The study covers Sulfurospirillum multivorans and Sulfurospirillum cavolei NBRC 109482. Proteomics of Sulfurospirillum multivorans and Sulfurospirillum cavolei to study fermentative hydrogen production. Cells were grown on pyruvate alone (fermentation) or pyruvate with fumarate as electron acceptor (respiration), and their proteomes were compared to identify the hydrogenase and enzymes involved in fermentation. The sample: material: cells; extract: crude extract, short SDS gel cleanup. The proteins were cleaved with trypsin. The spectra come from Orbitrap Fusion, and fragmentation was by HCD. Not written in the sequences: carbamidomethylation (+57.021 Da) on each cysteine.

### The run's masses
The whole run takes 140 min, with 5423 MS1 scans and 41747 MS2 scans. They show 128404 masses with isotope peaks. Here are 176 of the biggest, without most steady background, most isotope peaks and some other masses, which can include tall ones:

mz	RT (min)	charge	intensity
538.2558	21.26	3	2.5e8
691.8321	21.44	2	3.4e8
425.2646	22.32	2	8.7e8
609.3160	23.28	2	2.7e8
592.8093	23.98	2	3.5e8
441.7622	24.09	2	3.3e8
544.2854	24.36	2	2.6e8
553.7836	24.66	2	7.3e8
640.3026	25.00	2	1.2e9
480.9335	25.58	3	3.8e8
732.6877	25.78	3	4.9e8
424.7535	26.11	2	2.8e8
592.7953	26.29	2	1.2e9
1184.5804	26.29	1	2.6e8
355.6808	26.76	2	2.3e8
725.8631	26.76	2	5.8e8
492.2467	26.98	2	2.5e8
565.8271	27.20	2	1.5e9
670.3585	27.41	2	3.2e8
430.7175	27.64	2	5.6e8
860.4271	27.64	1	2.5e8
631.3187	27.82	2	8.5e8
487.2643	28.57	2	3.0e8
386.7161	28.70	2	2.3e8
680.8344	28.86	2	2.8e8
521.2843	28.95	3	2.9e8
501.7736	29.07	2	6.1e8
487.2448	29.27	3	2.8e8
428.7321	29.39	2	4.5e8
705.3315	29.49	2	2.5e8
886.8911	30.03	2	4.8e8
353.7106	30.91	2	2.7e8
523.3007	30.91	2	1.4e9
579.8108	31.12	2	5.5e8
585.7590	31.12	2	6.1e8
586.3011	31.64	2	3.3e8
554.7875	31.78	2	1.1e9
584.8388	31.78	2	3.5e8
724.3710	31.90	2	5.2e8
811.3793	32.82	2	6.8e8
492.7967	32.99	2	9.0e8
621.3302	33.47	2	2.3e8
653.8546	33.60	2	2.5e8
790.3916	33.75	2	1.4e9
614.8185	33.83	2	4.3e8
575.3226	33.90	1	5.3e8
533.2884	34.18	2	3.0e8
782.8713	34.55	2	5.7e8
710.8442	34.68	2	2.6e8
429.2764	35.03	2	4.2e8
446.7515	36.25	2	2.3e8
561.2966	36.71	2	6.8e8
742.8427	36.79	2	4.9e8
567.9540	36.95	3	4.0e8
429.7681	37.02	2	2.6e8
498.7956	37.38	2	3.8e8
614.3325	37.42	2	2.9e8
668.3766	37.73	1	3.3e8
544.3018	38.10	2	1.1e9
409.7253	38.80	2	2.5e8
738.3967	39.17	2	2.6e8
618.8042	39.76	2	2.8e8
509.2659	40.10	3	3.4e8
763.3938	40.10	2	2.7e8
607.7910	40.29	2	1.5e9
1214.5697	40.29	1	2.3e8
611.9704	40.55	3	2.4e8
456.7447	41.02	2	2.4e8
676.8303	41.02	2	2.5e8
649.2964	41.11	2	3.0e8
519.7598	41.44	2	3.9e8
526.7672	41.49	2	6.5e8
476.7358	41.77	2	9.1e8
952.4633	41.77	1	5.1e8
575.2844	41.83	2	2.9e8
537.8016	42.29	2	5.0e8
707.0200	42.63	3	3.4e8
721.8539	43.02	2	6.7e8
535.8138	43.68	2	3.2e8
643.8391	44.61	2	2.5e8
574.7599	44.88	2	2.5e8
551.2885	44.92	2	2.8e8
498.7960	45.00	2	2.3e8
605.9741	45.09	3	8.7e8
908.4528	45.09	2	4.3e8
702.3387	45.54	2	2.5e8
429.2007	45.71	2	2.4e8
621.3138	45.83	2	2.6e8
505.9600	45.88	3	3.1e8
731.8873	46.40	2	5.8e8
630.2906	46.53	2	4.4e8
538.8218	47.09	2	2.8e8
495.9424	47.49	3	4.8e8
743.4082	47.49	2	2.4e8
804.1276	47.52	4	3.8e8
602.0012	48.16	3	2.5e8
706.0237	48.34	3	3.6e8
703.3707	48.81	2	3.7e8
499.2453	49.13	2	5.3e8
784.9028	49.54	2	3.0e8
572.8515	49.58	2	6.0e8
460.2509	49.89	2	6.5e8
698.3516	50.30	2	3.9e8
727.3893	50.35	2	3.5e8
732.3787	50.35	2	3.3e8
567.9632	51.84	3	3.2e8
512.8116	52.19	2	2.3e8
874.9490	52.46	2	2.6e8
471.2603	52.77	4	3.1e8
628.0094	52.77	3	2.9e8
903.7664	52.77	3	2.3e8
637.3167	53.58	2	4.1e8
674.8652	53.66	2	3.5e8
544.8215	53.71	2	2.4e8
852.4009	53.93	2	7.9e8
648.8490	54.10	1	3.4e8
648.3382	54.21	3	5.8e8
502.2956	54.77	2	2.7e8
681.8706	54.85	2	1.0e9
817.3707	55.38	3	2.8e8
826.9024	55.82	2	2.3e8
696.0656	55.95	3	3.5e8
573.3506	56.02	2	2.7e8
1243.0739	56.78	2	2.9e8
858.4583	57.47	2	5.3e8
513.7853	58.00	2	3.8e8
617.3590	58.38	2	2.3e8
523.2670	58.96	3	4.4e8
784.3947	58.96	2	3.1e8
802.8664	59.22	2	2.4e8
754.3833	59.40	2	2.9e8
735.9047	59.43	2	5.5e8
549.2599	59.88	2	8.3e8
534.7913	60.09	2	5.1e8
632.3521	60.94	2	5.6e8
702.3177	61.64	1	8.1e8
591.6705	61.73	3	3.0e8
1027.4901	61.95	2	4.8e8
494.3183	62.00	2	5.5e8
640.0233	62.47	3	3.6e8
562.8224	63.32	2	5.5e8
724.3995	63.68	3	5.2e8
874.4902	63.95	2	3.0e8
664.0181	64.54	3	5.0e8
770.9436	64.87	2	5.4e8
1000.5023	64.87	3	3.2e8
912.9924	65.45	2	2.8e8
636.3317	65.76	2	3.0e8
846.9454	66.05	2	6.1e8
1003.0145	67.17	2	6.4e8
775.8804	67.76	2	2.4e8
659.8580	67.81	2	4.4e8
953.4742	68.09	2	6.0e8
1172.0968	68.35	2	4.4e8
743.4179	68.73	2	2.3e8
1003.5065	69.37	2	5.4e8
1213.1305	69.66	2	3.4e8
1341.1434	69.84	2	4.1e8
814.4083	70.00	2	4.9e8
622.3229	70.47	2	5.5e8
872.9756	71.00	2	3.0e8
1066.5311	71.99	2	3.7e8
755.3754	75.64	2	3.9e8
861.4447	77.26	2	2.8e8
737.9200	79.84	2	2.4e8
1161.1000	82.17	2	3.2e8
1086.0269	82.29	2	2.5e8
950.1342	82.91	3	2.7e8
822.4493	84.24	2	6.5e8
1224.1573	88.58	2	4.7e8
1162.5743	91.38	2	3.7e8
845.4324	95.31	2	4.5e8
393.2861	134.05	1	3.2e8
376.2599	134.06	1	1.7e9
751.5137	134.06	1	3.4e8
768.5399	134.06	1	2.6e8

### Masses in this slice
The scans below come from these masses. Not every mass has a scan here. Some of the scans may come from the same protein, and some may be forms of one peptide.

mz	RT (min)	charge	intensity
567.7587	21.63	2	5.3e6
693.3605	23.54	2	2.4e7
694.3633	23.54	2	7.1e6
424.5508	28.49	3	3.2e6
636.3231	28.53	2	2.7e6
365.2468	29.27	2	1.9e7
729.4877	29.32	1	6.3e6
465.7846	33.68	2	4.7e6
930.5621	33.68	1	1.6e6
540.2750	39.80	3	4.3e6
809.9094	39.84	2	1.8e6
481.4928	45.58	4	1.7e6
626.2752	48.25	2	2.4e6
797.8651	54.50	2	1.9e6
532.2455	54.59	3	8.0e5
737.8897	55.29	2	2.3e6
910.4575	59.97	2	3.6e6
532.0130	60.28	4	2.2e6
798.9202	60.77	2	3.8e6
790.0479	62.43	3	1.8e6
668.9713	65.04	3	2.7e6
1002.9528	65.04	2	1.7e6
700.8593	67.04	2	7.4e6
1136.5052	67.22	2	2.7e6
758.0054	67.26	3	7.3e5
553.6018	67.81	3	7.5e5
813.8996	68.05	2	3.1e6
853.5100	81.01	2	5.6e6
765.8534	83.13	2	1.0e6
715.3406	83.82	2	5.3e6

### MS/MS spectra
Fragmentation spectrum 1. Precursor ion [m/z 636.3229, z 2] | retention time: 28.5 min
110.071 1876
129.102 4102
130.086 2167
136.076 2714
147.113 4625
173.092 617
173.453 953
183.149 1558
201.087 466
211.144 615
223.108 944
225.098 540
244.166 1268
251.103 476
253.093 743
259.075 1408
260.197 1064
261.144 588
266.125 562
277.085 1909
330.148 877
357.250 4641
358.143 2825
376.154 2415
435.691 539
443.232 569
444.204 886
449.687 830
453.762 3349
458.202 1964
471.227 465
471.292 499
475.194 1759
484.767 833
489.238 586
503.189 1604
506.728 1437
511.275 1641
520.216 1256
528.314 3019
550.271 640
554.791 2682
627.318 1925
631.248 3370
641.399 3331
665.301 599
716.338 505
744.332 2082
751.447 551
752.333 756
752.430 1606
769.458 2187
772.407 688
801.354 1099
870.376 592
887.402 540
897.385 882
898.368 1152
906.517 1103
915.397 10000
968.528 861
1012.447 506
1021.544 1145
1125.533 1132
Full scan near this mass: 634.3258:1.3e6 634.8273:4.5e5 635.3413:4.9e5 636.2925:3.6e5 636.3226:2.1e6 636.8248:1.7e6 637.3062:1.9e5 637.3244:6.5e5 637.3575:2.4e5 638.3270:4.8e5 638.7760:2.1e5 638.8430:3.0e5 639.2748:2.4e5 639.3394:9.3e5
Rank 1: YSDHQIGNPLK
Chance of being right: 99%
From: nitrite reductase (cytochrome; ammonia-forming) (nrfA, A0AA86AM55)
What each peak is:
147.113	y1
260.197	y2
357.250	y3
471.292	y4
528.314	y5
641.399	y6
769.458	y7
906.517	y8
453.762	y8²⁺
1021.544	y9
511.275	y9²⁺
554.791	y10²⁺
251.103	b2
503.189	b4
631.248	b5
744.332	b6
801.354	b7
915.397	b8
458.202	b8²⁺
1012.447	b9
506.728	b9²⁺
1125.533	b10
129.102	y1-H2O
130.086	y1-NH3
752.430	y7-NH3
897.385	b8-H2O
898.368	b8-NH3
449.687	b8-NH3²⁺
223.108	a2
475.194	a4
716.338	a6
887.402	a8
627.318	precursor-H2O²⁺
183.149	internal PL-CO
211.144	internal PL
225.098	internal DH-CO
253.093	internal DH
266.125	internal HQ
110.071	Imm-H
136.076	Imm-Y

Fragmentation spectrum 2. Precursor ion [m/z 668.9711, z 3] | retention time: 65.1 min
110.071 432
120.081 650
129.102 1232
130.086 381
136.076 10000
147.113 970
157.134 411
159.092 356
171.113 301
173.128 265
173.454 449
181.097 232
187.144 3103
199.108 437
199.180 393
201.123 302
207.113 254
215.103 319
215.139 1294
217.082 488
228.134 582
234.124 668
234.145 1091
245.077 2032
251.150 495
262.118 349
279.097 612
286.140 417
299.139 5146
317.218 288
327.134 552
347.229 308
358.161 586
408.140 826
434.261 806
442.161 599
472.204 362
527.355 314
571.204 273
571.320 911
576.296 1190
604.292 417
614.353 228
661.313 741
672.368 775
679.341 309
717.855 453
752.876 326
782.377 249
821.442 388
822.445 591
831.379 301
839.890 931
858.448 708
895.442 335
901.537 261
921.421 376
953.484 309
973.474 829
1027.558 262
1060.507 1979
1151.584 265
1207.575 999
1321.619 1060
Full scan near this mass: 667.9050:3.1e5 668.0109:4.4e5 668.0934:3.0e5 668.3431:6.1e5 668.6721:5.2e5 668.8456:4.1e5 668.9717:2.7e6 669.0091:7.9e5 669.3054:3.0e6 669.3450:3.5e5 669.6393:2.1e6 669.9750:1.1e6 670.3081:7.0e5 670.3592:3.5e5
Rank 1: YYDEINFSDWTHSISK
Chance of being right: 99%
From: nitrite reductase (cytochrome; ammonia-forming) (nrfA, A0AA86AM55)
What each peak is:
147.113	y1
234.145	y2
347.229	y3
434.261	y4
571.320	y5
672.368	y6
858.448	y7
973.474	y8
1060.507	y9
1207.575	y10
604.292	y10²⁺
1321.619	y11
661.313	y11²⁺
717.855	y12²⁺
782.377	y13²⁺
839.890	y14²⁺
921.421	y15²⁺
327.134	b2
442.161	b3
571.204	b4
129.102	y1-H2O
130.086	y1-NH3
831.379	y14-NH3²⁺
299.139	a2
173.128	internal SI-CO
201.123	internal SI
217.082	internal DE-CO
228.134	internal IN
234.124	internal NF-CO
245.077	internal DE
262.118	internal NF
279.097	internal YD
358.161	internal DEI
408.140	internal YDE
472.204	internal DEIN
110.071	Imm-H
120.081	Imm-F
136.076	Imm-Y
159.092	Imm-W

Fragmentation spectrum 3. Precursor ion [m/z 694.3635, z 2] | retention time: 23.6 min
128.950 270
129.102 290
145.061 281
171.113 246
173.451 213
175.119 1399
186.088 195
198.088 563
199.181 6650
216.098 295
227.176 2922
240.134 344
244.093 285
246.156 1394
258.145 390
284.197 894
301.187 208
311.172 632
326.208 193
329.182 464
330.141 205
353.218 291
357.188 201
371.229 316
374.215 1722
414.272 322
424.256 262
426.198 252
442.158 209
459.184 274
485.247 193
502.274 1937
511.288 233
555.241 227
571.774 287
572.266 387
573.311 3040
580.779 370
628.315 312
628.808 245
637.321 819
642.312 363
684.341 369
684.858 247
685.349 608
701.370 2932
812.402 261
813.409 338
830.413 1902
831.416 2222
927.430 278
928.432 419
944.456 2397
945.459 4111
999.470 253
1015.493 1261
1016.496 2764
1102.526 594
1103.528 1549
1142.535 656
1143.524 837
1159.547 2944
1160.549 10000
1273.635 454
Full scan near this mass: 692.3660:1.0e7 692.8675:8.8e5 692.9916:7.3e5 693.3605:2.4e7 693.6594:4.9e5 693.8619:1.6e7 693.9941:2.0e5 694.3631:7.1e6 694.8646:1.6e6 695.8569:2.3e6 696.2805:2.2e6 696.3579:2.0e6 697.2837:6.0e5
Rank 1: LLGSANEQAQQAR at M+2
Chance of being right: 99%
From: nitrite reductase (cytochrome; ammonia-forming) (nrfA, A0AA86AM55)
What each peak is:
175.119	y1
246.156	y2
374.215	y3
502.274	y4
573.311	y5
701.370	y6
830.413	y7
944.456	y8
1015.493	y9
1102.526	y10
1159.547	y11
227.176	b2
284.197	b3
371.229	b4
685.349	b7
813.409	b8
357.188	y3-NH3
485.247	y4-NH3
812.402	y7-H2O
927.430	y8-NH3
353.218	b4-H2O
424.256	b5-H2O
199.181	a2
145.061	internal GS
171.113	internal LG
186.088	internal AN
198.088	internal GSA-H2O
216.098	internal GSA
240.134	internal LGS-H2O
244.093	internal NE
258.145	internal LGS
329.182	internal LGSA
330.141	internal GSAN
831.416	y7+i
928.432	y8-NH3+i
945.459	y8+i
1016.496	y9+i
1103.528	y10+i
1160.549	y11+i

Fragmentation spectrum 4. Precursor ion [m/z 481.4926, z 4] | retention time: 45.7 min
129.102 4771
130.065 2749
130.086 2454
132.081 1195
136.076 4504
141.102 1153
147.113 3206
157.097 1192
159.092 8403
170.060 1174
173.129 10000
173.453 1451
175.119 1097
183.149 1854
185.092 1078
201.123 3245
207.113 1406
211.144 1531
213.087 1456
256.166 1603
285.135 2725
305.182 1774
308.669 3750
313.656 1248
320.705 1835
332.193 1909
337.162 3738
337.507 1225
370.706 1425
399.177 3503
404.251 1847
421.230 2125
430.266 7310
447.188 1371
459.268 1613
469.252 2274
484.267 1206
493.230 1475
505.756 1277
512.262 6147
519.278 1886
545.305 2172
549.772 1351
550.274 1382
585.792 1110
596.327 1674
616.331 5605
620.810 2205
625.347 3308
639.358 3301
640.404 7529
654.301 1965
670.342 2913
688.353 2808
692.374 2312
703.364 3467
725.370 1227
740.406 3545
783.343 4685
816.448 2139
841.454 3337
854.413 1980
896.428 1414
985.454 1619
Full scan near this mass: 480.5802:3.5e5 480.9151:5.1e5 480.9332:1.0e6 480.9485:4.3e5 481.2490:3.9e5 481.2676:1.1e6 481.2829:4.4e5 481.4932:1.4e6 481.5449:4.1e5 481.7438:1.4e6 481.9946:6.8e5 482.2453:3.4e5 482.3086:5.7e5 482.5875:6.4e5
Rank 1: AQHPGYELWTTGIHGQK
Chance of being right: 99%
From: nitrite reductase (cytochrome; ammonia-forming) (nrfA, A0AA86AM55)
What each peak is:
147.113	y1
332.193	y3
469.252	y4
639.358	y6
740.406	y7
370.706	y7²⁺
841.454	y8
421.230	y8²⁺
337.162	b3
654.301	b6
783.343	b7
896.428	b8
550.274	b15³⁺
129.102	y1-H2O
130.086	y1-NH3
505.756	y9-NH3²⁺
447.188	internal PGYE
136.076	Imm-Y
159.092	Imm-W
Probably co-isolated: FHNIILSPDVSAK [z=3] - b2 285.135, y3 305.182, b3 399.177, y4 404.251, b4 512.262, y5 519.278, y6 616.331, b5 625.347, y7 703.364, y8 816.448

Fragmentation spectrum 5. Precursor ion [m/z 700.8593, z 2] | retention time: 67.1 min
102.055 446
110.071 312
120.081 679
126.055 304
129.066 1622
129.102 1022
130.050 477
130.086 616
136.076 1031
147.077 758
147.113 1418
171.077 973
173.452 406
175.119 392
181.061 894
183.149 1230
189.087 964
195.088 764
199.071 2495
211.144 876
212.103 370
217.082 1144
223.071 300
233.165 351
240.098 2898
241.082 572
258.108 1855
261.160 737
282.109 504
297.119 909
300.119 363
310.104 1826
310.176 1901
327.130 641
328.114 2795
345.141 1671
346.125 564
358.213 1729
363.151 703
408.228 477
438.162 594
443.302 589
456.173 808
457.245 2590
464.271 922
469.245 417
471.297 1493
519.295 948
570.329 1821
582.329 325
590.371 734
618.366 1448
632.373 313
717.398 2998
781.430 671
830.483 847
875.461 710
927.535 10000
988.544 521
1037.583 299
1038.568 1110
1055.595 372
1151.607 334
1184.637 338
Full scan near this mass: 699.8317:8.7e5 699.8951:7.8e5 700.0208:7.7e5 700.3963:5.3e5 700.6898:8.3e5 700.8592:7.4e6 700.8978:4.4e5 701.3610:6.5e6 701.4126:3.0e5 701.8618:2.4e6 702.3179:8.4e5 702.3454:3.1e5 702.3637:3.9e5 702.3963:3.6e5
Rank 1: ESEQPIFLFYK
Chance of being right: 99%
From: DNA recombination-mediator protein A (SMUL_2017, A0AA86E2Z8)
What each peak is:
147.113	y1
310.176	y2
457.245	y3
570.329	y4
717.398	y5
830.483	y6
927.535	y7
464.271	y7²⁺
1055.595	y8
1184.637	y9
217.082	b2
346.125	b3
129.102	y1-H2O
130.086	y1-NH3
1038.568	y8-NH3
199.071	b2-H2O
328.114	b3-H2O
456.173	b4-H2O
102.055	a1
189.087	a2
183.149	internal PI-CO
211.144	internal PI
233.165	internal IF-CO
261.160	internal IF
327.130	internal SEQ-H2O
345.141	internal SEQ
358.213	internal PIF
408.228	internal FLF
471.297	internal PIFL
618.366	internal PIFLF
781.430	internal PIFLFY
120.081	Imm-F
136.076	Imm-Y
Probably co-isolated: EQGAELAFTYLNESLEKR [z=3] - y1 175.119, b2 258.108, y5 632.373, y7 875.461, y8 988.544, y9 1151.607

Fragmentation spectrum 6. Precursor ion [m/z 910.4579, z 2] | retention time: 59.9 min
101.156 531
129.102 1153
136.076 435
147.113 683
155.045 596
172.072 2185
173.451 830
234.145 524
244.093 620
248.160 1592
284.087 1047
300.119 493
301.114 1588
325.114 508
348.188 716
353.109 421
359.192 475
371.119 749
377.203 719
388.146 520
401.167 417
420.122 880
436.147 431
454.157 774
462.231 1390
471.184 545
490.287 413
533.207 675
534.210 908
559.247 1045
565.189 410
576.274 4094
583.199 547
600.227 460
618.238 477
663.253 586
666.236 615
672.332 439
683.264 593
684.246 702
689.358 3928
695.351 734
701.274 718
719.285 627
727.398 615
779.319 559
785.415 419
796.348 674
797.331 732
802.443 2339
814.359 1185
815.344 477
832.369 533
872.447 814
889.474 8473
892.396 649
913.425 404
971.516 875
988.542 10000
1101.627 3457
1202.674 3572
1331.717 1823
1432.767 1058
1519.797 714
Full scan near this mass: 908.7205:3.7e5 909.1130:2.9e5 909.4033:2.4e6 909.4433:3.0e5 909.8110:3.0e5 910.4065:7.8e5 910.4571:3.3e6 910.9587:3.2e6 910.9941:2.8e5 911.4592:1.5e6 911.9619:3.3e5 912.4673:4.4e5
Rank 1: GNESTETIVSLLNNNSK
Chance of being right: 99%
From: DNA recombination-mediator protein A (SMUL_2017, A0AA86E2Z8)
What each peak is:
147.113	y1
234.145	y2
348.188	y3
462.231	y4
576.274	y5
689.358	y6
802.443	y7
889.474	y8
988.542	y9
1101.627	y10
1202.674	y11
1331.717	y12
1432.767	y13
1519.797	y14
172.072	b2
301.114	b3
388.146	b4
618.238	b6
719.285	b7
832.369	b8
129.102	y1-H2O
559.247	y5-NH3
672.332	y6-NH3
785.415	y7-NH3
872.447	y8-NH3
971.516	y9-NH3
155.045	b2-NH3
284.087	b3-NH3
371.119	b4-NH3
471.184	b5-H2O
600.227	b6-H2O
701.274	b7-H2O
814.359	b8-H2O
815.344	b8-NH3
913.425	b9-H2O
244.093	internal NE

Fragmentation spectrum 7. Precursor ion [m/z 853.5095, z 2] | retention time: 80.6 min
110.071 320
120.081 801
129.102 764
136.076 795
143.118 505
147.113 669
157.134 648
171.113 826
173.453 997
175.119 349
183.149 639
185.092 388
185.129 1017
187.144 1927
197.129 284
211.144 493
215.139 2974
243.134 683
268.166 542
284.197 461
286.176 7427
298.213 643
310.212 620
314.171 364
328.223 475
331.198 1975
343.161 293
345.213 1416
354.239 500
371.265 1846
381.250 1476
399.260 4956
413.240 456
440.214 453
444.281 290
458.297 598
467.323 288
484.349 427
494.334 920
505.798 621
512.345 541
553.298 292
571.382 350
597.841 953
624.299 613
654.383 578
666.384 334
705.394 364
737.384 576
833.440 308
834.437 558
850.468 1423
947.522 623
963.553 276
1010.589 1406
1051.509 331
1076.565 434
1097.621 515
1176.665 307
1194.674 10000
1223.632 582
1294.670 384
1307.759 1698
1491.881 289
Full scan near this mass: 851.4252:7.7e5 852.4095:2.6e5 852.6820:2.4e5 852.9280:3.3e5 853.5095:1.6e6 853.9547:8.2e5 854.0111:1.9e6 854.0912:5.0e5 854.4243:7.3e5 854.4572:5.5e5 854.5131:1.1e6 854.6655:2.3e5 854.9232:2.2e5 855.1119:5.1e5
Rank 1: TIAILPSPLNDILPTK
Chance of being right: 99%
From: DNA recombination-mediator protein A (SMUL_2017, A0AA86E2Z8)
What each peak is:
147.113	y1
345.213	y3
458.297	y4
571.382	y5
1010.589	y9
505.798	y9²⁺
1097.621	y10
1194.674	y11
597.841	y11²⁺
1307.759	y12
654.383	y12²⁺
1491.881	y14
215.139	b2
286.176	b3
399.260	b4
512.345	b5
129.102	y1-H2O
1176.665	y11-H2O
197.129	b2-H2O
268.166	b3-H2O
381.250	b4-H2O
494.334	b5-H2O
187.144	a2
371.265	a4
484.349	a5
157.134	internal IA-CO
183.149	internal LP-CO
185.092	internal PS
185.129	internal IA
211.144	internal LP
298.213	internal IAI
343.161	internal LND
440.214	internal PLND
553.298	internal PLNDI
624.299	internal PSPLND
666.384	internal PLNDIL
Probably co-isolated: AVIEAFEIEFNIPSK [z=2] - b2 171.113, b3 284.197, y3 331.198, b4 413.240, y4 444.281, y6 705.394, y7 834.437, y8 947.522, y9 1076.565, y10 1223.632, y11 1294.670

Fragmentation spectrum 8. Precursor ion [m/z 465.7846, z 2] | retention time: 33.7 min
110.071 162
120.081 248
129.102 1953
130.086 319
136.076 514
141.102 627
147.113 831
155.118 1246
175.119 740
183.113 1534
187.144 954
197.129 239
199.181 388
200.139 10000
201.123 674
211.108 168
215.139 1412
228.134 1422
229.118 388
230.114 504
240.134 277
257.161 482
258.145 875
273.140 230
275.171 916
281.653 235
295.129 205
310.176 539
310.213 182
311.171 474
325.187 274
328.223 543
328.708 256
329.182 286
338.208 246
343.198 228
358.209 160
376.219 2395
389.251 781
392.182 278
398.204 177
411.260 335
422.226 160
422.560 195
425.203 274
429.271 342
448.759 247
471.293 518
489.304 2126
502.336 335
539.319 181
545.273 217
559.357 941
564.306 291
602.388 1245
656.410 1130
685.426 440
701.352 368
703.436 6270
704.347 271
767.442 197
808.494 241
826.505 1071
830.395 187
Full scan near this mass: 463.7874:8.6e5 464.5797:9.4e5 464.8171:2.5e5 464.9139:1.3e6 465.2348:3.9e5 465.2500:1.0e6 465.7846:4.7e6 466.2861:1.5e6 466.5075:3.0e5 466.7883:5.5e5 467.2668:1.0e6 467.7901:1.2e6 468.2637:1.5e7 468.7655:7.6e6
Rank 1: NITILTQK
Chance of being right: 99%
From: DNA recombination-mediator protein A (SMUL_2017, A0AA86E2Z8)
What each peak is:
147.113	y1
275.171	y2
376.219	y3
489.304	y4
602.388	y5
703.436	y6
228.134	b2
329.182	b3
129.102	y1-H2O
130.086	y1-NH3
257.161	y2-H2O
258.145	y2-NH3
358.209	y3-H2O
471.293	y4-H2O
685.426	y6-H2O
211.108	b2-NH3
311.171	b3-H2O
200.139	a2
187.144	internal IT-CO
197.129	internal IT-H2O
215.139	internal IT
230.114	internal TQ
310.213	internal ITI-H2O
325.187	internal LTQ-H2O
328.223	internal ITI
343.198	internal LTQ
429.271	internal TILT
Probably co-isolated: VEYIDYK [z=2] - b2 229.118, y2 310.176, b3 392.182, y3 425.203, y5 701.352, y6 830.395

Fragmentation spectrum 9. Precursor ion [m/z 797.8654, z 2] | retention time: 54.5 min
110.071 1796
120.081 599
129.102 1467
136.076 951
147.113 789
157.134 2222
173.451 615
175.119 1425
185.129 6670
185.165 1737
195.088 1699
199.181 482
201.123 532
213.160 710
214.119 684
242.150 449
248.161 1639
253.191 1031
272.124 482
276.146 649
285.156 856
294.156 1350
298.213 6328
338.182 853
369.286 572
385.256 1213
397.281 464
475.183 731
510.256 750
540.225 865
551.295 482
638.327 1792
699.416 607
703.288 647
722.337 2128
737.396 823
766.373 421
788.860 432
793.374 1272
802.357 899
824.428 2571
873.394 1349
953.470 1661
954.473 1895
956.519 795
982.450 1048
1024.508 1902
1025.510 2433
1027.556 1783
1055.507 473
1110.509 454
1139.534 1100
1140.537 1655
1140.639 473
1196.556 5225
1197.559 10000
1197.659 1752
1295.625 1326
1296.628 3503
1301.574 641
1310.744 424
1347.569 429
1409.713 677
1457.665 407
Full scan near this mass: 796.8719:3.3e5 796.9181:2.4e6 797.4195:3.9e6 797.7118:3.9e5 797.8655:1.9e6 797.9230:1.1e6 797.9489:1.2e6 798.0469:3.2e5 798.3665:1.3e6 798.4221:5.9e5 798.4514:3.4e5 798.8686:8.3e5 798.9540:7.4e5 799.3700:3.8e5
Rank 1: HGVMDYVAPDFDTK
Chance of being right: 99%
From: nitrite reductase (cytochrome; ammonia-forming) (nrfA, A0AA86AM55)
What each peak is:
147.113	y1
248.161	y2
510.256	y4
722.337	y6
793.374	y7
1055.507	y9
1301.574	y11
1457.665	y13
195.088	b2
294.156	b3
540.225	b5
703.288	b6
802.357	b7
873.394	b8
1347.569	b12
129.102	y1-H2O
276.146	b3-H2O
788.860	precursor-H2O²⁺
475.183	internal PDFD
110.071	Imm-H
120.081	Imm-F
136.076	Imm-Y
Probably co-isolated: GGVALGIAEQTNVPLR [z=2] - y1 175.119, b3 214.119, b4 285.156, y3 385.256, y6 699.416, y8 956.519, y9 1027.556, y10 1140.639, y11 1197.659, y12 1310.744

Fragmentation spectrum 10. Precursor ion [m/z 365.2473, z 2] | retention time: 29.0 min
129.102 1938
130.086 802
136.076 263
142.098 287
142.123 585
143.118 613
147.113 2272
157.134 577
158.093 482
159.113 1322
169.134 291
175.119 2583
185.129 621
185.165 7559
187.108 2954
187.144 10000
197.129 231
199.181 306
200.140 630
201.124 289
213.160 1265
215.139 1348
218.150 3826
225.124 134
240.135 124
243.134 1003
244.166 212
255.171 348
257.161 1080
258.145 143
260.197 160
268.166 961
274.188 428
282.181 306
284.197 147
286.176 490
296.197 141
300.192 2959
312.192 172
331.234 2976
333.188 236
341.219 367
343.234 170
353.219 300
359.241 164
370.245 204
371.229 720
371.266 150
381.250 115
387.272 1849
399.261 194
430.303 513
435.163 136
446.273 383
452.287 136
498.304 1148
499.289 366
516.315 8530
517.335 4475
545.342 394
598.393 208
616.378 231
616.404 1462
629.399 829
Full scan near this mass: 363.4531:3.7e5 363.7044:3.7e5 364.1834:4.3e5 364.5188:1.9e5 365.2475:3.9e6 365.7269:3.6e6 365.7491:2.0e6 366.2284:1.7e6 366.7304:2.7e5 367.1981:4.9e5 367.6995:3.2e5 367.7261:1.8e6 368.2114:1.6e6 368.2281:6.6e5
Rank 1: LVSVLAK
Chance of being right: 99%
From: nitrite reductase (cytochrome; ammonia-forming) (nrfA, A0AA86AM55)
What each peak is:
147.113	y1
218.150	y2
331.234	y3
430.303	y4
517.335	y5
616.404	y6
213.160	b2
300.192	b3
399.261	b4
129.102	y1-H2O
130.086	y1-NH3
200.140	y2-H2O
201.124	y2-NH3
598.393	y6-H2O
282.181	b3-H2O
381.250	b4-H2O
185.165	a2
371.266	a4
268.166	internal VSV-H2O
284.197	internal VLA
286.176	internal VSV
371.229	internal SVLA

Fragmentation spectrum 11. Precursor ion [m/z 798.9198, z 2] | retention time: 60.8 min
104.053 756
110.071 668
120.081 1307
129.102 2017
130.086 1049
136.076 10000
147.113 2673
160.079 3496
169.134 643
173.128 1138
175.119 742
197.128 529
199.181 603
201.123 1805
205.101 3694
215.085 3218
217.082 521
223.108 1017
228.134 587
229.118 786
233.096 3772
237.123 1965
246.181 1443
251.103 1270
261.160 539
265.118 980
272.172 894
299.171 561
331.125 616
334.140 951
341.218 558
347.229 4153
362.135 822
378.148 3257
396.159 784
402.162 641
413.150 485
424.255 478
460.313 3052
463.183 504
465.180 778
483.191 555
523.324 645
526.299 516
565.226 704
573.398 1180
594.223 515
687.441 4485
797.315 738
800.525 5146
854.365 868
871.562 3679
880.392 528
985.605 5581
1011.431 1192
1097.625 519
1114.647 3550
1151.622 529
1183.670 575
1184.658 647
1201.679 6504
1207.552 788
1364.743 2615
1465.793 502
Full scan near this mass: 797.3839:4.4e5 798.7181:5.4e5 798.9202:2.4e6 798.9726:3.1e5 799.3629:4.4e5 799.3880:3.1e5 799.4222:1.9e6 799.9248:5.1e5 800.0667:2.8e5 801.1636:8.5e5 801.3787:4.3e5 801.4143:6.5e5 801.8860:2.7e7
Rank 1: MTYSENAINILTVK
Chance of being right: 99%
From: DNA recombination-mediator protein A (SMUL_2017, A0AA86E2Z8)
What each peak is:
147.113	y1
246.181	y2
347.229	y3
460.313	y4
573.398	y5
687.441	y6
800.525	y7
871.562	y8
985.605	y9
1114.647	y10
1201.679	y11
1364.743	y12
1465.793	y13
233.096	b2
396.159	b3
483.191	b4
797.315	b7
129.102	y1-H2O
130.086	y1-NH3
1097.625	y10-NH3
1183.670	y11-H2O
1184.658	y11-NH3
215.085	b2-H2O
378.148	b3-H2O
465.180	b4-H2O
594.223	b5-H2O
205.101	a2
173.128	internal TV-CO
201.123	internal TV
217.082	internal SE
223.108	internal YS-CO
228.134	internal IN
237.123	internal TY-CO
251.103	internal YS
265.118	internal TY
299.171	internal NAI
331.125	internal SEN
341.218	internal INI
402.162	internal SENA
104.053	Imm-M
136.076	Imm-Y

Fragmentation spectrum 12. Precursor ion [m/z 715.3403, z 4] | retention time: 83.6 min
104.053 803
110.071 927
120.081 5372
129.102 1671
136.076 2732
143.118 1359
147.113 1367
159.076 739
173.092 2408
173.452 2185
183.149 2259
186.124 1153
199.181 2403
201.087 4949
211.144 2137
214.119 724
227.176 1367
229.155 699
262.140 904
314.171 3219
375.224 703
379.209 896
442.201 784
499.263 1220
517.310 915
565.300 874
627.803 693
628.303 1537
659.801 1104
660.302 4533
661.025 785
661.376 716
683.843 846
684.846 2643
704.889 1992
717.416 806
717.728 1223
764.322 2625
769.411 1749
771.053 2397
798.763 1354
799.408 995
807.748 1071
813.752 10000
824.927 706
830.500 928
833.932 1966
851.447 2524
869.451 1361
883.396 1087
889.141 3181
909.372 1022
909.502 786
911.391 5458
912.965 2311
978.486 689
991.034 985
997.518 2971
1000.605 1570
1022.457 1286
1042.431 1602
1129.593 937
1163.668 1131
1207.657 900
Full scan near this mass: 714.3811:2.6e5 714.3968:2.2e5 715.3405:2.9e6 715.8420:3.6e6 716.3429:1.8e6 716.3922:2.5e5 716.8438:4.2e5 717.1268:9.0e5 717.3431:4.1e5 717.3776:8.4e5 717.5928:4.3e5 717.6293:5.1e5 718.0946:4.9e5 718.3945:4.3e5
Rank 1: no reliable match

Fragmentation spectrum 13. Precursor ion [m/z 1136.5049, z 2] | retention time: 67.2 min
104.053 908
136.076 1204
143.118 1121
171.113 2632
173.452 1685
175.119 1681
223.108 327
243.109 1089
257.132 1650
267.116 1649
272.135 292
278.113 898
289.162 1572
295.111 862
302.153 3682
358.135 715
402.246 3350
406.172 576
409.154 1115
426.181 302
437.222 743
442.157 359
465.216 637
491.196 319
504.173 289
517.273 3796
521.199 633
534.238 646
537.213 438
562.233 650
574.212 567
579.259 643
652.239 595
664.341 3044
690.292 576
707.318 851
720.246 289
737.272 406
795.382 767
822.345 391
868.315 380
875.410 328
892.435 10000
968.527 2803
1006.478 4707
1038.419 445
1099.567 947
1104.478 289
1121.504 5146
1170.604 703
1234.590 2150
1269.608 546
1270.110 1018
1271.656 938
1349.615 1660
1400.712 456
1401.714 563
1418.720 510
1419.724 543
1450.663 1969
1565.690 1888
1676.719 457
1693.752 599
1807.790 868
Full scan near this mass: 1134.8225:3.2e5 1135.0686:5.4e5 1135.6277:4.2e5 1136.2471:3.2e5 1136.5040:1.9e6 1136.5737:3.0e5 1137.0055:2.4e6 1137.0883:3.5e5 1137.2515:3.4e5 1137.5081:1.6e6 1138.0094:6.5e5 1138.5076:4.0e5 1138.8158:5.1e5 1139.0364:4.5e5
Rank 1: AVMYNQDTDIDNPMFDLNR
Chance of being right: 99%
From: DNA recombination-mediator protein A (SMUL_2017, A0AA86E2Z8)
What each peak is:
175.119	y1
289.162	y2
402.246	y3
517.273	y4
664.341	y5
795.382	y6
892.435	y7
1006.478	y8
1121.504	y9
1234.590	y10
1349.615	y11
1450.663	y12
1565.690	y13
1693.752	y14
1807.790	y15
171.113	b2
302.153	b3
465.216	b4
579.259	b5
707.318	b6
822.345	b7
1038.419	b9
272.135	y2-NH3
875.410	y7-NH3
1104.478	y9-NH3
1676.719	y14-NH3
562.233	b5-NH3
690.292	b6-NH3
143.118	a2
437.222	a4
243.109	internal NQ
267.116	internal MY-CO
278.113	internal YN
295.111	internal MY
358.135	internal NQD
406.172	internal YNQ
409.154	internal MYN
491.196	internal PMFD
521.199	internal YNQD
537.213	internal MYNQ
104.053	Imm-M
136.076	Imm-Y

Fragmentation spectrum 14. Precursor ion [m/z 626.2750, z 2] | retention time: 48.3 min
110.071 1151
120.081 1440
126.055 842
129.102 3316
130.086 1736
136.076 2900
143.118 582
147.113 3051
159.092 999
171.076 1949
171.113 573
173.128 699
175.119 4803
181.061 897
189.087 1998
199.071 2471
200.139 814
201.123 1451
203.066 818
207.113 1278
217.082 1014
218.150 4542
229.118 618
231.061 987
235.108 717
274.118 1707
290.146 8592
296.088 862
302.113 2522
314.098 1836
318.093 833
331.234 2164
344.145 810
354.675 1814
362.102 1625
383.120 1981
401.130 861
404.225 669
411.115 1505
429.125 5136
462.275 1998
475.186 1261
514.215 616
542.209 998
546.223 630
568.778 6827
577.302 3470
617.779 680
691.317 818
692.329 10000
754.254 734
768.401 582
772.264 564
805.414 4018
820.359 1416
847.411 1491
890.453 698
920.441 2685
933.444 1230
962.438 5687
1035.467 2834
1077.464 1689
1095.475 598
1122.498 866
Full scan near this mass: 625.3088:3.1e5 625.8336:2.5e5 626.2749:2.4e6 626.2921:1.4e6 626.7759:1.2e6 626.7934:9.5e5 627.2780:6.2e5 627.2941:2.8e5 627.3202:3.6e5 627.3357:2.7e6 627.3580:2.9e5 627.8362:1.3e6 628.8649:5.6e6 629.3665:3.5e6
Rank 1: ESDDLDDMLAK
Chance of being right: 99%
From: nitrite reductase (cytochrome; ammonia-forming) (nrfA, A0AA86AM55)
What each peak is:
147.113	y1
218.150	y2
331.234	y3
462.275	y4
577.302	y5
692.329	y6
805.414	y7
920.441	y8
1035.467	y9
1122.498	y10
217.082	b2
129.102	y1-H2O
130.086	y1-NH3
200.139	y2-H2O
201.123	y2-NH3
199.071	b2-H2O
314.098	b3-H2O
429.125	b4-H2O
542.209	b5-H2O
772.264	b7-H2O
189.087	a2
203.066	internal SD
229.118	internal DL
231.061	internal DD
318.093	internal SDD
344.145	internal DDL
362.102	internal DDM
475.186	internal LDDM

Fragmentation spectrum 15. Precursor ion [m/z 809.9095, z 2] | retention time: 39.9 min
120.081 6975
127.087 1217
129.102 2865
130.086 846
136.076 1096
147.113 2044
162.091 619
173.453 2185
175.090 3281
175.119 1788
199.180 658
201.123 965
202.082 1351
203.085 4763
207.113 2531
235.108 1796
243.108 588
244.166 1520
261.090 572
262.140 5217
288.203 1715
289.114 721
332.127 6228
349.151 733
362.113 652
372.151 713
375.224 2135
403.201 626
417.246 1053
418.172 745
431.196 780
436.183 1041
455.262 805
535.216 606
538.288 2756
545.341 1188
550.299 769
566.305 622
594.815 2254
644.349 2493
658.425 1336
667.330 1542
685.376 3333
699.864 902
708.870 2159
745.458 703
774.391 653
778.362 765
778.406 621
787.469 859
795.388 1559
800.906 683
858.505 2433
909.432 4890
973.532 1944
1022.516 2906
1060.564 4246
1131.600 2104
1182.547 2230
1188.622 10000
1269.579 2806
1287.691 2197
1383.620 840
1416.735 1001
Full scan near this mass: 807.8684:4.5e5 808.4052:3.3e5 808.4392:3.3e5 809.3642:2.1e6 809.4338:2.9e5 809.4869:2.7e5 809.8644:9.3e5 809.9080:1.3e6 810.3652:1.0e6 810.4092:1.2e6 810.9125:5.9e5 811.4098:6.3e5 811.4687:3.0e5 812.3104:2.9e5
Rank 1: AMEVGASDAELKEIR
Chance of being right: 99%
From: nitrite reductase (cytochrome; ammonia-forming) (nrfA, A0AA86AM55)
What each peak is:
175.119	y1
288.203	y2
417.246	y3
545.341	y4
658.425	y5
787.469	y6
858.505	y7
973.532	y8
1060.564	y9
1131.600	y10
566.305	y10²⁺
1188.622	y11
594.815	y11²⁺
1287.691	y12
644.349	y12²⁺
1416.735	y13
708.870	y13²⁺
774.391	y14²⁺
203.085	b2
332.127	b3
431.196	b4
699.864	y13-H2O²⁺
175.090	a2
403.201	a4
800.906	precursor-H2O²⁺
261.090	internal ME
Probably co-isolated: FSNSCLNQEYIDK [z=2] - y1 147.113, b2 235.108, y2 262.140, b3 349.151, y3 375.224, b4 436.183, y4 538.288, y5 667.330, y6 795.388, y7 909.432, y8 1022.516, y9 1182.547, y10 1269.579, y11 1383.620

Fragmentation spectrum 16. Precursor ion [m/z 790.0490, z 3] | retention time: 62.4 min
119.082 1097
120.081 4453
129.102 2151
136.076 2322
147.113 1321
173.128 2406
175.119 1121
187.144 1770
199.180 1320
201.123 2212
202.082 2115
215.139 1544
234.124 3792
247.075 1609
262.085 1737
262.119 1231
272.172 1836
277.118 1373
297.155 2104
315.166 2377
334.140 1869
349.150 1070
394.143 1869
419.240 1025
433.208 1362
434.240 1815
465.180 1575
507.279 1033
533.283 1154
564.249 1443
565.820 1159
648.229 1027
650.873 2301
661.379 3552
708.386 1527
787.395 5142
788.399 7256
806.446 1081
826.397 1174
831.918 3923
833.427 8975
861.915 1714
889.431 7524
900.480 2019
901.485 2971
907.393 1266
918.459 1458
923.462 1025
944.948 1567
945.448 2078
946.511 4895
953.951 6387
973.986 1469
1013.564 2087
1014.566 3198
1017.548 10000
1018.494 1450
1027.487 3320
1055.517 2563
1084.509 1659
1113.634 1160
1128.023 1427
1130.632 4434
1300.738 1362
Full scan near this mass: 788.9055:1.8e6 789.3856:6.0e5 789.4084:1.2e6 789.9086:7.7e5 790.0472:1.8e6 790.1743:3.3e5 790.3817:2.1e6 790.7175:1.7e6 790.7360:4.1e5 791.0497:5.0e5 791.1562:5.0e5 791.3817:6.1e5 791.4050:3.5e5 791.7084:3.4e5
Rank 1: LSNFEDSCDGLIAIGDKNFPR
Chance of being right: 99%
From: DNA recombination-mediator protein A (SMUL_2017, A0AA86E2Z8)
What each peak is:
175.119	y1
272.172	y2
419.240	y3
533.283	y4
661.379	y5
833.427	y7
946.511	y8
1017.548	y9
1130.632	y10
565.820	y10²⁺
1300.738	y12
650.873	y12²⁺
708.386	y13²⁺
788.399	y14²⁺
831.918	y15²⁺
889.431	y16²⁺
953.951	y17²⁺
1027.487	y18²⁺
1084.509	y19²⁺
1128.023	y20²⁺
201.123	b2
315.166	b3
944.948	y17-H2O²⁺
297.155	b3-H2O
173.128	a2
202.082	internal SN
234.124	internal NF-CO
262.119	internal NF
277.118	internal FE
349.150	internal SNF
120.081	Imm-F
945.448	y17-H2O²⁺+i
Probably co-isolated: MDFAVIIPAQETNK [z=2] - y1 147.113, b2 247.075, b3 394.143, b4 465.180, b5 564.249, y7 787.395, y8 900.480, y9 1013.564

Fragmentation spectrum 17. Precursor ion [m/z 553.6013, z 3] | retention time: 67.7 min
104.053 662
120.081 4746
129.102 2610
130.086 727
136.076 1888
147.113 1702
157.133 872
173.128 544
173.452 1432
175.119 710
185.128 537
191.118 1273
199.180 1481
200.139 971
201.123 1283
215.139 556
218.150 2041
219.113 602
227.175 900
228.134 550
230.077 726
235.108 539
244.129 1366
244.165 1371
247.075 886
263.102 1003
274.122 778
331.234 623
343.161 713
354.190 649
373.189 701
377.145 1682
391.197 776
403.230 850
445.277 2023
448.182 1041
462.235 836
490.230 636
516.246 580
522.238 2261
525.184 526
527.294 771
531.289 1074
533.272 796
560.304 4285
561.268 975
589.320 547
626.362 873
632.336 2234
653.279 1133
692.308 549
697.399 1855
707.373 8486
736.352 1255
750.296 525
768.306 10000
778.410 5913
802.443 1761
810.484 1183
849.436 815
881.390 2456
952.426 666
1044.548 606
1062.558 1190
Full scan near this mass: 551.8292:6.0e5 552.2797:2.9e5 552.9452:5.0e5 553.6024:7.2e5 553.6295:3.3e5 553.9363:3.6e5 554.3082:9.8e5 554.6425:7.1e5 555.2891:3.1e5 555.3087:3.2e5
Rank 1: KDFMMDIAFDNIAK
Chance of being right: 99%
From: nitrite reductase (cytochrome; ammonia-forming) (nrfA, A0AA86AM55)
What each peak is:
147.113	y1
218.150	y2
331.234	y3
445.277	y4
560.304	y5
707.373	y6
354.190	y6²⁺
778.410	y7
244.129	b2
391.197	b3
522.238	b4
653.279	b5
768.306	b6
881.390	b7
952.426	b8
129.102	y1-H2O
130.086	y1-NH3
200.139	y2-H2O
201.123	y2-NH3
373.189	b3-H2O
750.296	b6-H2O
157.133	internal IA-CO
185.128	internal IA
191.118	internal AF-CO
219.113	internal AF
228.134	internal NI
230.077	internal DN
235.108	internal DF-CO
247.075	internal MD
263.102	internal DF
343.161	internal DNI
377.145	internal FDN
448.182	internal AFDN
490.230	internal FDNI
525.184	internal DFMM
104.053	Imm-M
120.081	Imm-F
Probably co-isolated: IIICVPYGLTQVER [z=3] - y1 175.119, b2 227.175, y3 403.230, y4 531.289, y5 632.336, y7 802.443, y9 1062.558

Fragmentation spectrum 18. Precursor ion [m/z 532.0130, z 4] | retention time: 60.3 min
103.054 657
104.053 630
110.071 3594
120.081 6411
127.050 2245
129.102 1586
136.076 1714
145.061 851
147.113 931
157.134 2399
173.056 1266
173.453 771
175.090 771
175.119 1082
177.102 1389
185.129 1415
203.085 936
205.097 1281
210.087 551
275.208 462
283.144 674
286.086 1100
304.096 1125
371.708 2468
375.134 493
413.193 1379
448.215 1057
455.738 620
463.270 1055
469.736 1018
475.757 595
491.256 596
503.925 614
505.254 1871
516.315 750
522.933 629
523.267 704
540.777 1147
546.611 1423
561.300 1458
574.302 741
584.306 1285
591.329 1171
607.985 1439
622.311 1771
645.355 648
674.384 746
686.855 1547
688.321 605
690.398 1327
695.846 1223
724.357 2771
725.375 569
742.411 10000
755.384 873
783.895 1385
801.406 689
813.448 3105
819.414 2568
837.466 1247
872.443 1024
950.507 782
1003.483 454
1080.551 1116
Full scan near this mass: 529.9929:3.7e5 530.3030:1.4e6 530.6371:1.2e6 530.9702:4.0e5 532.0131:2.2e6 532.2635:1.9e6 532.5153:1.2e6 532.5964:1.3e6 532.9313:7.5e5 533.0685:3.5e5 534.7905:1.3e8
Rank 1: GDMAIAGHGAFFHAPEEVLR
Chance of being right: 99%
From: nitrite reductase (cytochrome; ammonia-forming) (nrfA, A0AA86AM55)
What each peak is:
175.119	y1
516.315	y4
645.355	y5
742.411	y6
371.708	y6²⁺
813.448	y7
950.507	y8
475.757	y8²⁺
686.855	y12²⁺
755.384	y13²⁺
503.925	y13³⁺
783.895	y14²⁺
522.933	y14³⁺
819.414	y15²⁺
546.611	y15³⁺
584.306	y16³⁺
607.985	y17³⁺
173.056	b2
304.096	b3
375.134	b4
1080.551	y9-NH3
540.777	y9-NH3²⁺
286.086	b3-H2O
145.061	a2
157.134	internal AI-CO
175.090	internal MA-CO
185.129	internal AI
203.085	internal MA
413.193	internal HGAF
104.053	Imm-M
110.071	Imm-H
120.081	Imm-F
523.267	y14³⁺+i

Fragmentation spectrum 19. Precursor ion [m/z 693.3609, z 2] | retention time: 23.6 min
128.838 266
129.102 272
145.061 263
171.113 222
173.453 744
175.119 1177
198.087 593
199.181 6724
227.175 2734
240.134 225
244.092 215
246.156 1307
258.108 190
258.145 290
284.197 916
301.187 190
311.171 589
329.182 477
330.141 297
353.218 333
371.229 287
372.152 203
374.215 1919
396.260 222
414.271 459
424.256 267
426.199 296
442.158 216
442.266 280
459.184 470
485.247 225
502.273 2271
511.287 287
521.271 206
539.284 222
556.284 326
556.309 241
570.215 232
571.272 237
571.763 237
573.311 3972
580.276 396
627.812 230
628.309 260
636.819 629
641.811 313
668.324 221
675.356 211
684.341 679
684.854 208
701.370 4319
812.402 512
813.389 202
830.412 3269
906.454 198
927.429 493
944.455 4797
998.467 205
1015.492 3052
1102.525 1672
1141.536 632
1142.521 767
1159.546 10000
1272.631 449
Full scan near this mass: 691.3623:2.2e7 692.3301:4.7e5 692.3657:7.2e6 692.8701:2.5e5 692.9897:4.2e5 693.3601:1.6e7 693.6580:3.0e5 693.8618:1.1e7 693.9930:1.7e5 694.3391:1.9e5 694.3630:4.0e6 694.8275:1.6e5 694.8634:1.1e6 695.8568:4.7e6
Rank 1: LLGSANEQAQQAR
Chance of being right: 99%
From: nitrite reductase (cytochrome; ammonia-forming) (nrfA, A0AA86AM55)
What each peak is:
175.119	y1
246.156	y2
374.215	y3
502.273	y4
573.311	y5
701.370	y6
830.412	y7
944.455	y8
1015.492	y9
1102.525	y10
1159.546	y11
580.276	y11²⁺
1272.631	y12
636.819	y12²⁺
227.175	b2
284.197	b3
371.229	b4
442.266	b5
556.309	b6
485.247	y4-NH3
556.284	y5-NH3
812.402	y7-H2O
813.389	y7-NH3
927.429	y8-NH3
998.467	y9-NH3
1141.536	y11-H2O
1142.521	y11-NH3
571.272	y11-H2O²⁺
571.763	y11-NH3²⁺
627.812	y12-H2O²⁺
628.309	y12-NH3²⁺
353.218	b4-H2O
424.256	b5-H2O
539.284	b6-NH3
668.324	b7-NH3
199.181	a2
414.271	a5
684.854	precursor-NH3²⁺
145.061	internal GS
171.113	internal LG
240.134	internal LGS-H2O
244.092	internal NE
258.108	internal EQ
258.145	internal LGS
329.182	internal LGSA
330.141	internal GSAN
372.152	internal NEQ

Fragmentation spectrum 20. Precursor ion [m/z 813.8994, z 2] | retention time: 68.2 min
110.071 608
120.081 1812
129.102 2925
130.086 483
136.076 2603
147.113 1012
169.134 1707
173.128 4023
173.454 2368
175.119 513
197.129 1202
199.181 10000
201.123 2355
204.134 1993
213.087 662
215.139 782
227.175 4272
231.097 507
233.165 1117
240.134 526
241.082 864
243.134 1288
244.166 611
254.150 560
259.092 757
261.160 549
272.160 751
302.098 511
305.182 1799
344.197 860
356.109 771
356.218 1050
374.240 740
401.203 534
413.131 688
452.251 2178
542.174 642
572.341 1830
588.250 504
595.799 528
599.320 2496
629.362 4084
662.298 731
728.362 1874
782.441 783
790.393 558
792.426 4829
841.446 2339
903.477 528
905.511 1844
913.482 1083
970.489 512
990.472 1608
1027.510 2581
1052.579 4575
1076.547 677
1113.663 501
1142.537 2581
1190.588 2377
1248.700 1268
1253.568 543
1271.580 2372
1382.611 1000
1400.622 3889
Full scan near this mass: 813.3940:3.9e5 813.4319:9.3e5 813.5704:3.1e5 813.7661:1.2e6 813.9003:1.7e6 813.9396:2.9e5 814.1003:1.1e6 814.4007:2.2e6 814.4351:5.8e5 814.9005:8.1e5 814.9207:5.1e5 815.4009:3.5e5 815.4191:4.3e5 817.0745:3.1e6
Rank 1: LIEEDGELEFFTGK
Chance of being right: 99%
From: nitrite reductase (cytochrome; ammonia-forming) (nrfA, A0AA86AM55)
What each peak is:
147.113	y1
204.134	y2
305.182	y3
452.251	y4
599.320	y5
728.362	y6
841.446	y7
970.489	y8
1027.510	y9
1142.537	y10
1271.580	y11
1400.622	y12
227.175	b2
356.218	b3
129.102	y1-H2O
130.086	y1-NH3
1253.568	y11-H2O
1382.611	y12-H2O
199.181	a2
215.139	internal IE-CO
231.097	internal EE-CO
241.082	internal EE-H2O
243.134	internal IE
259.092	internal EE
302.098	internal EDG
120.081	Imm-F
Probably co-isolated: SIAEKPGVMYNPVFIYGPTGLGK [z=3] - b2 201.123, b3 272.160, y4 374.240, b4 401.203, y6 572.341, y7 629.362, b8 782.441, y8 792.426, y9 905.511, b9 913.482, y10 1052.579, b10 1076.547, b11 1190.588, y12 1248.700

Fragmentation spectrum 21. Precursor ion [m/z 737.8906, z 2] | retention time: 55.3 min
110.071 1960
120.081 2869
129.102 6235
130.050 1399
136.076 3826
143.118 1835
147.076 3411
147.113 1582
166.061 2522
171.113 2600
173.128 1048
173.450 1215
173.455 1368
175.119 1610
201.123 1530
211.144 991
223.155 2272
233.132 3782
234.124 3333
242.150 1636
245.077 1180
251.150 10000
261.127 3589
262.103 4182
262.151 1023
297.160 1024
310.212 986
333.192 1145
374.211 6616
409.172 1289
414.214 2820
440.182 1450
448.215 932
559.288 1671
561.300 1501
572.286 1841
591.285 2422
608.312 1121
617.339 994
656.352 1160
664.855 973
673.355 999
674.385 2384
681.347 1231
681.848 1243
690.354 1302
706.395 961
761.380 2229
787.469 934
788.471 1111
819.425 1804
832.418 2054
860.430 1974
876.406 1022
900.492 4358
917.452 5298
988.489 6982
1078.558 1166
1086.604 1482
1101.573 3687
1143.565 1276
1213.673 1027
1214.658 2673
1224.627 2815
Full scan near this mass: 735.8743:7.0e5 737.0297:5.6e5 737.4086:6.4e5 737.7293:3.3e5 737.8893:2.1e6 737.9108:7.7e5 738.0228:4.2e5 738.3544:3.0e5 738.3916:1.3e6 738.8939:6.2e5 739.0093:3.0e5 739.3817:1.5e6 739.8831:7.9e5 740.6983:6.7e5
Rank 1: LHYNKPLSLFDQ
Chance of being right: 99%
From: DNA recombination-mediator protein A (SMUL_2017, A0AA86E2Z8)
What each peak is:
147.076	y1
262.103	y2
409.172	y3
819.425	y7
1224.627	y10
681.347	y11²⁺
251.150	b2
414.214	b3
656.352	b5
1213.673	b10
664.855	b11²⁺
130.050	y1-NH3
245.077	y2-NH3
223.155	a2
673.355	internal PLSLFD
110.071	Imm-H
120.081	Imm-F
136.076	Imm-Y
681.848	y11²⁺+i

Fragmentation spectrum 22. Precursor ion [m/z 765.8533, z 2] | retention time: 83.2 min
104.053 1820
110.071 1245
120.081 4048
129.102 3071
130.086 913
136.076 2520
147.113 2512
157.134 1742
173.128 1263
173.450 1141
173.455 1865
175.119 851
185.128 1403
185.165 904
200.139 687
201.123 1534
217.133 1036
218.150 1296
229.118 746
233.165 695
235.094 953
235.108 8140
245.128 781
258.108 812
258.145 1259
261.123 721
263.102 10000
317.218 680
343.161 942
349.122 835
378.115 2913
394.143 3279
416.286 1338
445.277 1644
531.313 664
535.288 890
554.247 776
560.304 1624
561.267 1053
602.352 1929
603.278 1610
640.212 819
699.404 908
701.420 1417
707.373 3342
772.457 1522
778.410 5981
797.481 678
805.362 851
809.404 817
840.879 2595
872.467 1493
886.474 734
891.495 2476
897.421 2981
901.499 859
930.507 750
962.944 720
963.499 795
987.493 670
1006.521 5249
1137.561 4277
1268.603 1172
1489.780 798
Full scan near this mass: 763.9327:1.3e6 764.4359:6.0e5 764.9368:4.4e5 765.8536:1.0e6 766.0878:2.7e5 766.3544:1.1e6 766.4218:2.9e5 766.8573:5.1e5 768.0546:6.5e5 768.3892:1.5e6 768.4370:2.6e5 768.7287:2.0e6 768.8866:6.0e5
Against scan 17, the neutral mass is about 128.09 Da lighter. Shared peaks include that scan's y1, y2, y4, y5, y6 and y7. Moved by the same mass: scan 17's b3 to 263.102 (b2 here), b4 to 394.143 (b3 here), b6 to 640.212 (b5 here).
Rank 1: DFMMDIAFDNIAK
Chance of being right: 99%
From: nitrite reductase (cytochrome; ammonia-forming) (nrfA, A0AA86AM55)
What each peak is:
147.113	y1
218.150	y2
445.277	y4
560.304	y5
707.373	y6
778.410	y7
891.495	y8
1006.521	y9
1137.561	y10
1268.603	y11
263.102	b2
394.143	b3
640.212	b5
129.102	y1-H2O
130.086	y1-NH3
200.139	y2-H2O
201.123	y2-NH3
235.108	a2
157.134	internal IA-CO
185.128	internal IA
229.118	internal DI
343.161	internal DNI
378.115	internal MMD
104.053	Imm-M
120.081	Imm-F

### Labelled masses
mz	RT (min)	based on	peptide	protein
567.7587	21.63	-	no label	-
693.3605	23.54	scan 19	LLGSANEQAQQAR	nrfA
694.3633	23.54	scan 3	LLGSANEQAQQAR at M+2	nrfA
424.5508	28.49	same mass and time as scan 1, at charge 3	YSDHQIGNPLK	nrfA
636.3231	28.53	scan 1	YSDHQIGNPLK	nrfA
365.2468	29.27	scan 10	LVSVLAK	nrfA
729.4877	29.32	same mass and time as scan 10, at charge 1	LVSVLAK	nrfA
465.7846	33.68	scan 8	NITILTQK	DNA recombination-mediator protein A (A0AA86E2Z8)
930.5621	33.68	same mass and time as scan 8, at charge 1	NITILTQK	DNA recombination-mediator protein A (A0AA86E2Z8)
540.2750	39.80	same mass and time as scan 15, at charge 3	AMEVGASDAELKEIR	nrfA
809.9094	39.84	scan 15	AMEVGASDAELKEIR	nrfA
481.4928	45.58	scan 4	AQHPGYELWTTGIHGQK	nrfA
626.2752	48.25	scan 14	ESDDLDDMLAK	nrfA
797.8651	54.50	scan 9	HGVMDYVAPDFDTK	nrfA
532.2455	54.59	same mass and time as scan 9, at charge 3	HGVMDYVAPDFDTK	nrfA
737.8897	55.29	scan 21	LHYNKPLSLFDQ	DNA recombination-mediator protein A (A0AA86E2Z8)
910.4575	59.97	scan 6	GNESTETIVSLLNNNSK	DNA recombination-mediator protein A (A0AA86E2Z8)
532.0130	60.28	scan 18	GDMAIAGHGAFFHAPEEVLR	nrfA
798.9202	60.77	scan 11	MTYSENAINILTVK	DNA recombination-mediator protein A (A0AA86E2Z8)
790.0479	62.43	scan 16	LSNFEDSCDGLIAIGDKNFPR	DNA recombination-mediator protein A (A0AA86E2Z8)
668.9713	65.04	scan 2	YYDEINFSDWTHSISK	nrfA
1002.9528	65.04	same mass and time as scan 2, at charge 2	YYDEINFSDWTHSISK	nrfA
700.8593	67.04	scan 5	ESEQPIFLFYK	DNA recombination-mediator protein A (A0AA86E2Z8)
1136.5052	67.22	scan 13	AVMYNQDTDIDNPMFDLNR	DNA recombination-mediator protein A (A0AA86E2Z8)
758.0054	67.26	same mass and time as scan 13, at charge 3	AVMYNQDTDIDNPMFDLNR	DNA recombination-mediator protein A (A0AA86E2Z8)
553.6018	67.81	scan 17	KDFMMDIAFDNIAK	nrfA
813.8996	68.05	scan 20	LIEEDGELEFFTGK	nrfA
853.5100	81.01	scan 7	TIAILPSPLNDILPTK	DNA recombination-mediator protein A (A0AA86E2Z8)
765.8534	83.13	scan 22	DFMMDIAFDNIAK	nrfA
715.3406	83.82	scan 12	no label	-

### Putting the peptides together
- Scans 1, 2, 3, 4, 9, 10, 14, 15, 17, 18, 19, 20 and 22: 12 peptides of nitrite reductase (cytochrome; ammonia-forming) (nrfA, A0AA86AM55). These scans cover residues 69-79, 141-154, 254-269, 275-291, 310-320, 348-361, 369-383, 393-425 and 428-448 of its 510 residues.
- Scans 5, 6, 7, 8, 11, 13, 16 and 21: 8 peptides of DNA recombination-mediator protein A (SMUL_2017, A0AA86E2Z8). These scans cover residues 1-14, 30-46, 67-87, 94-104, 169-184, 271-289, 297-304 and 318-329 of its 329 residues.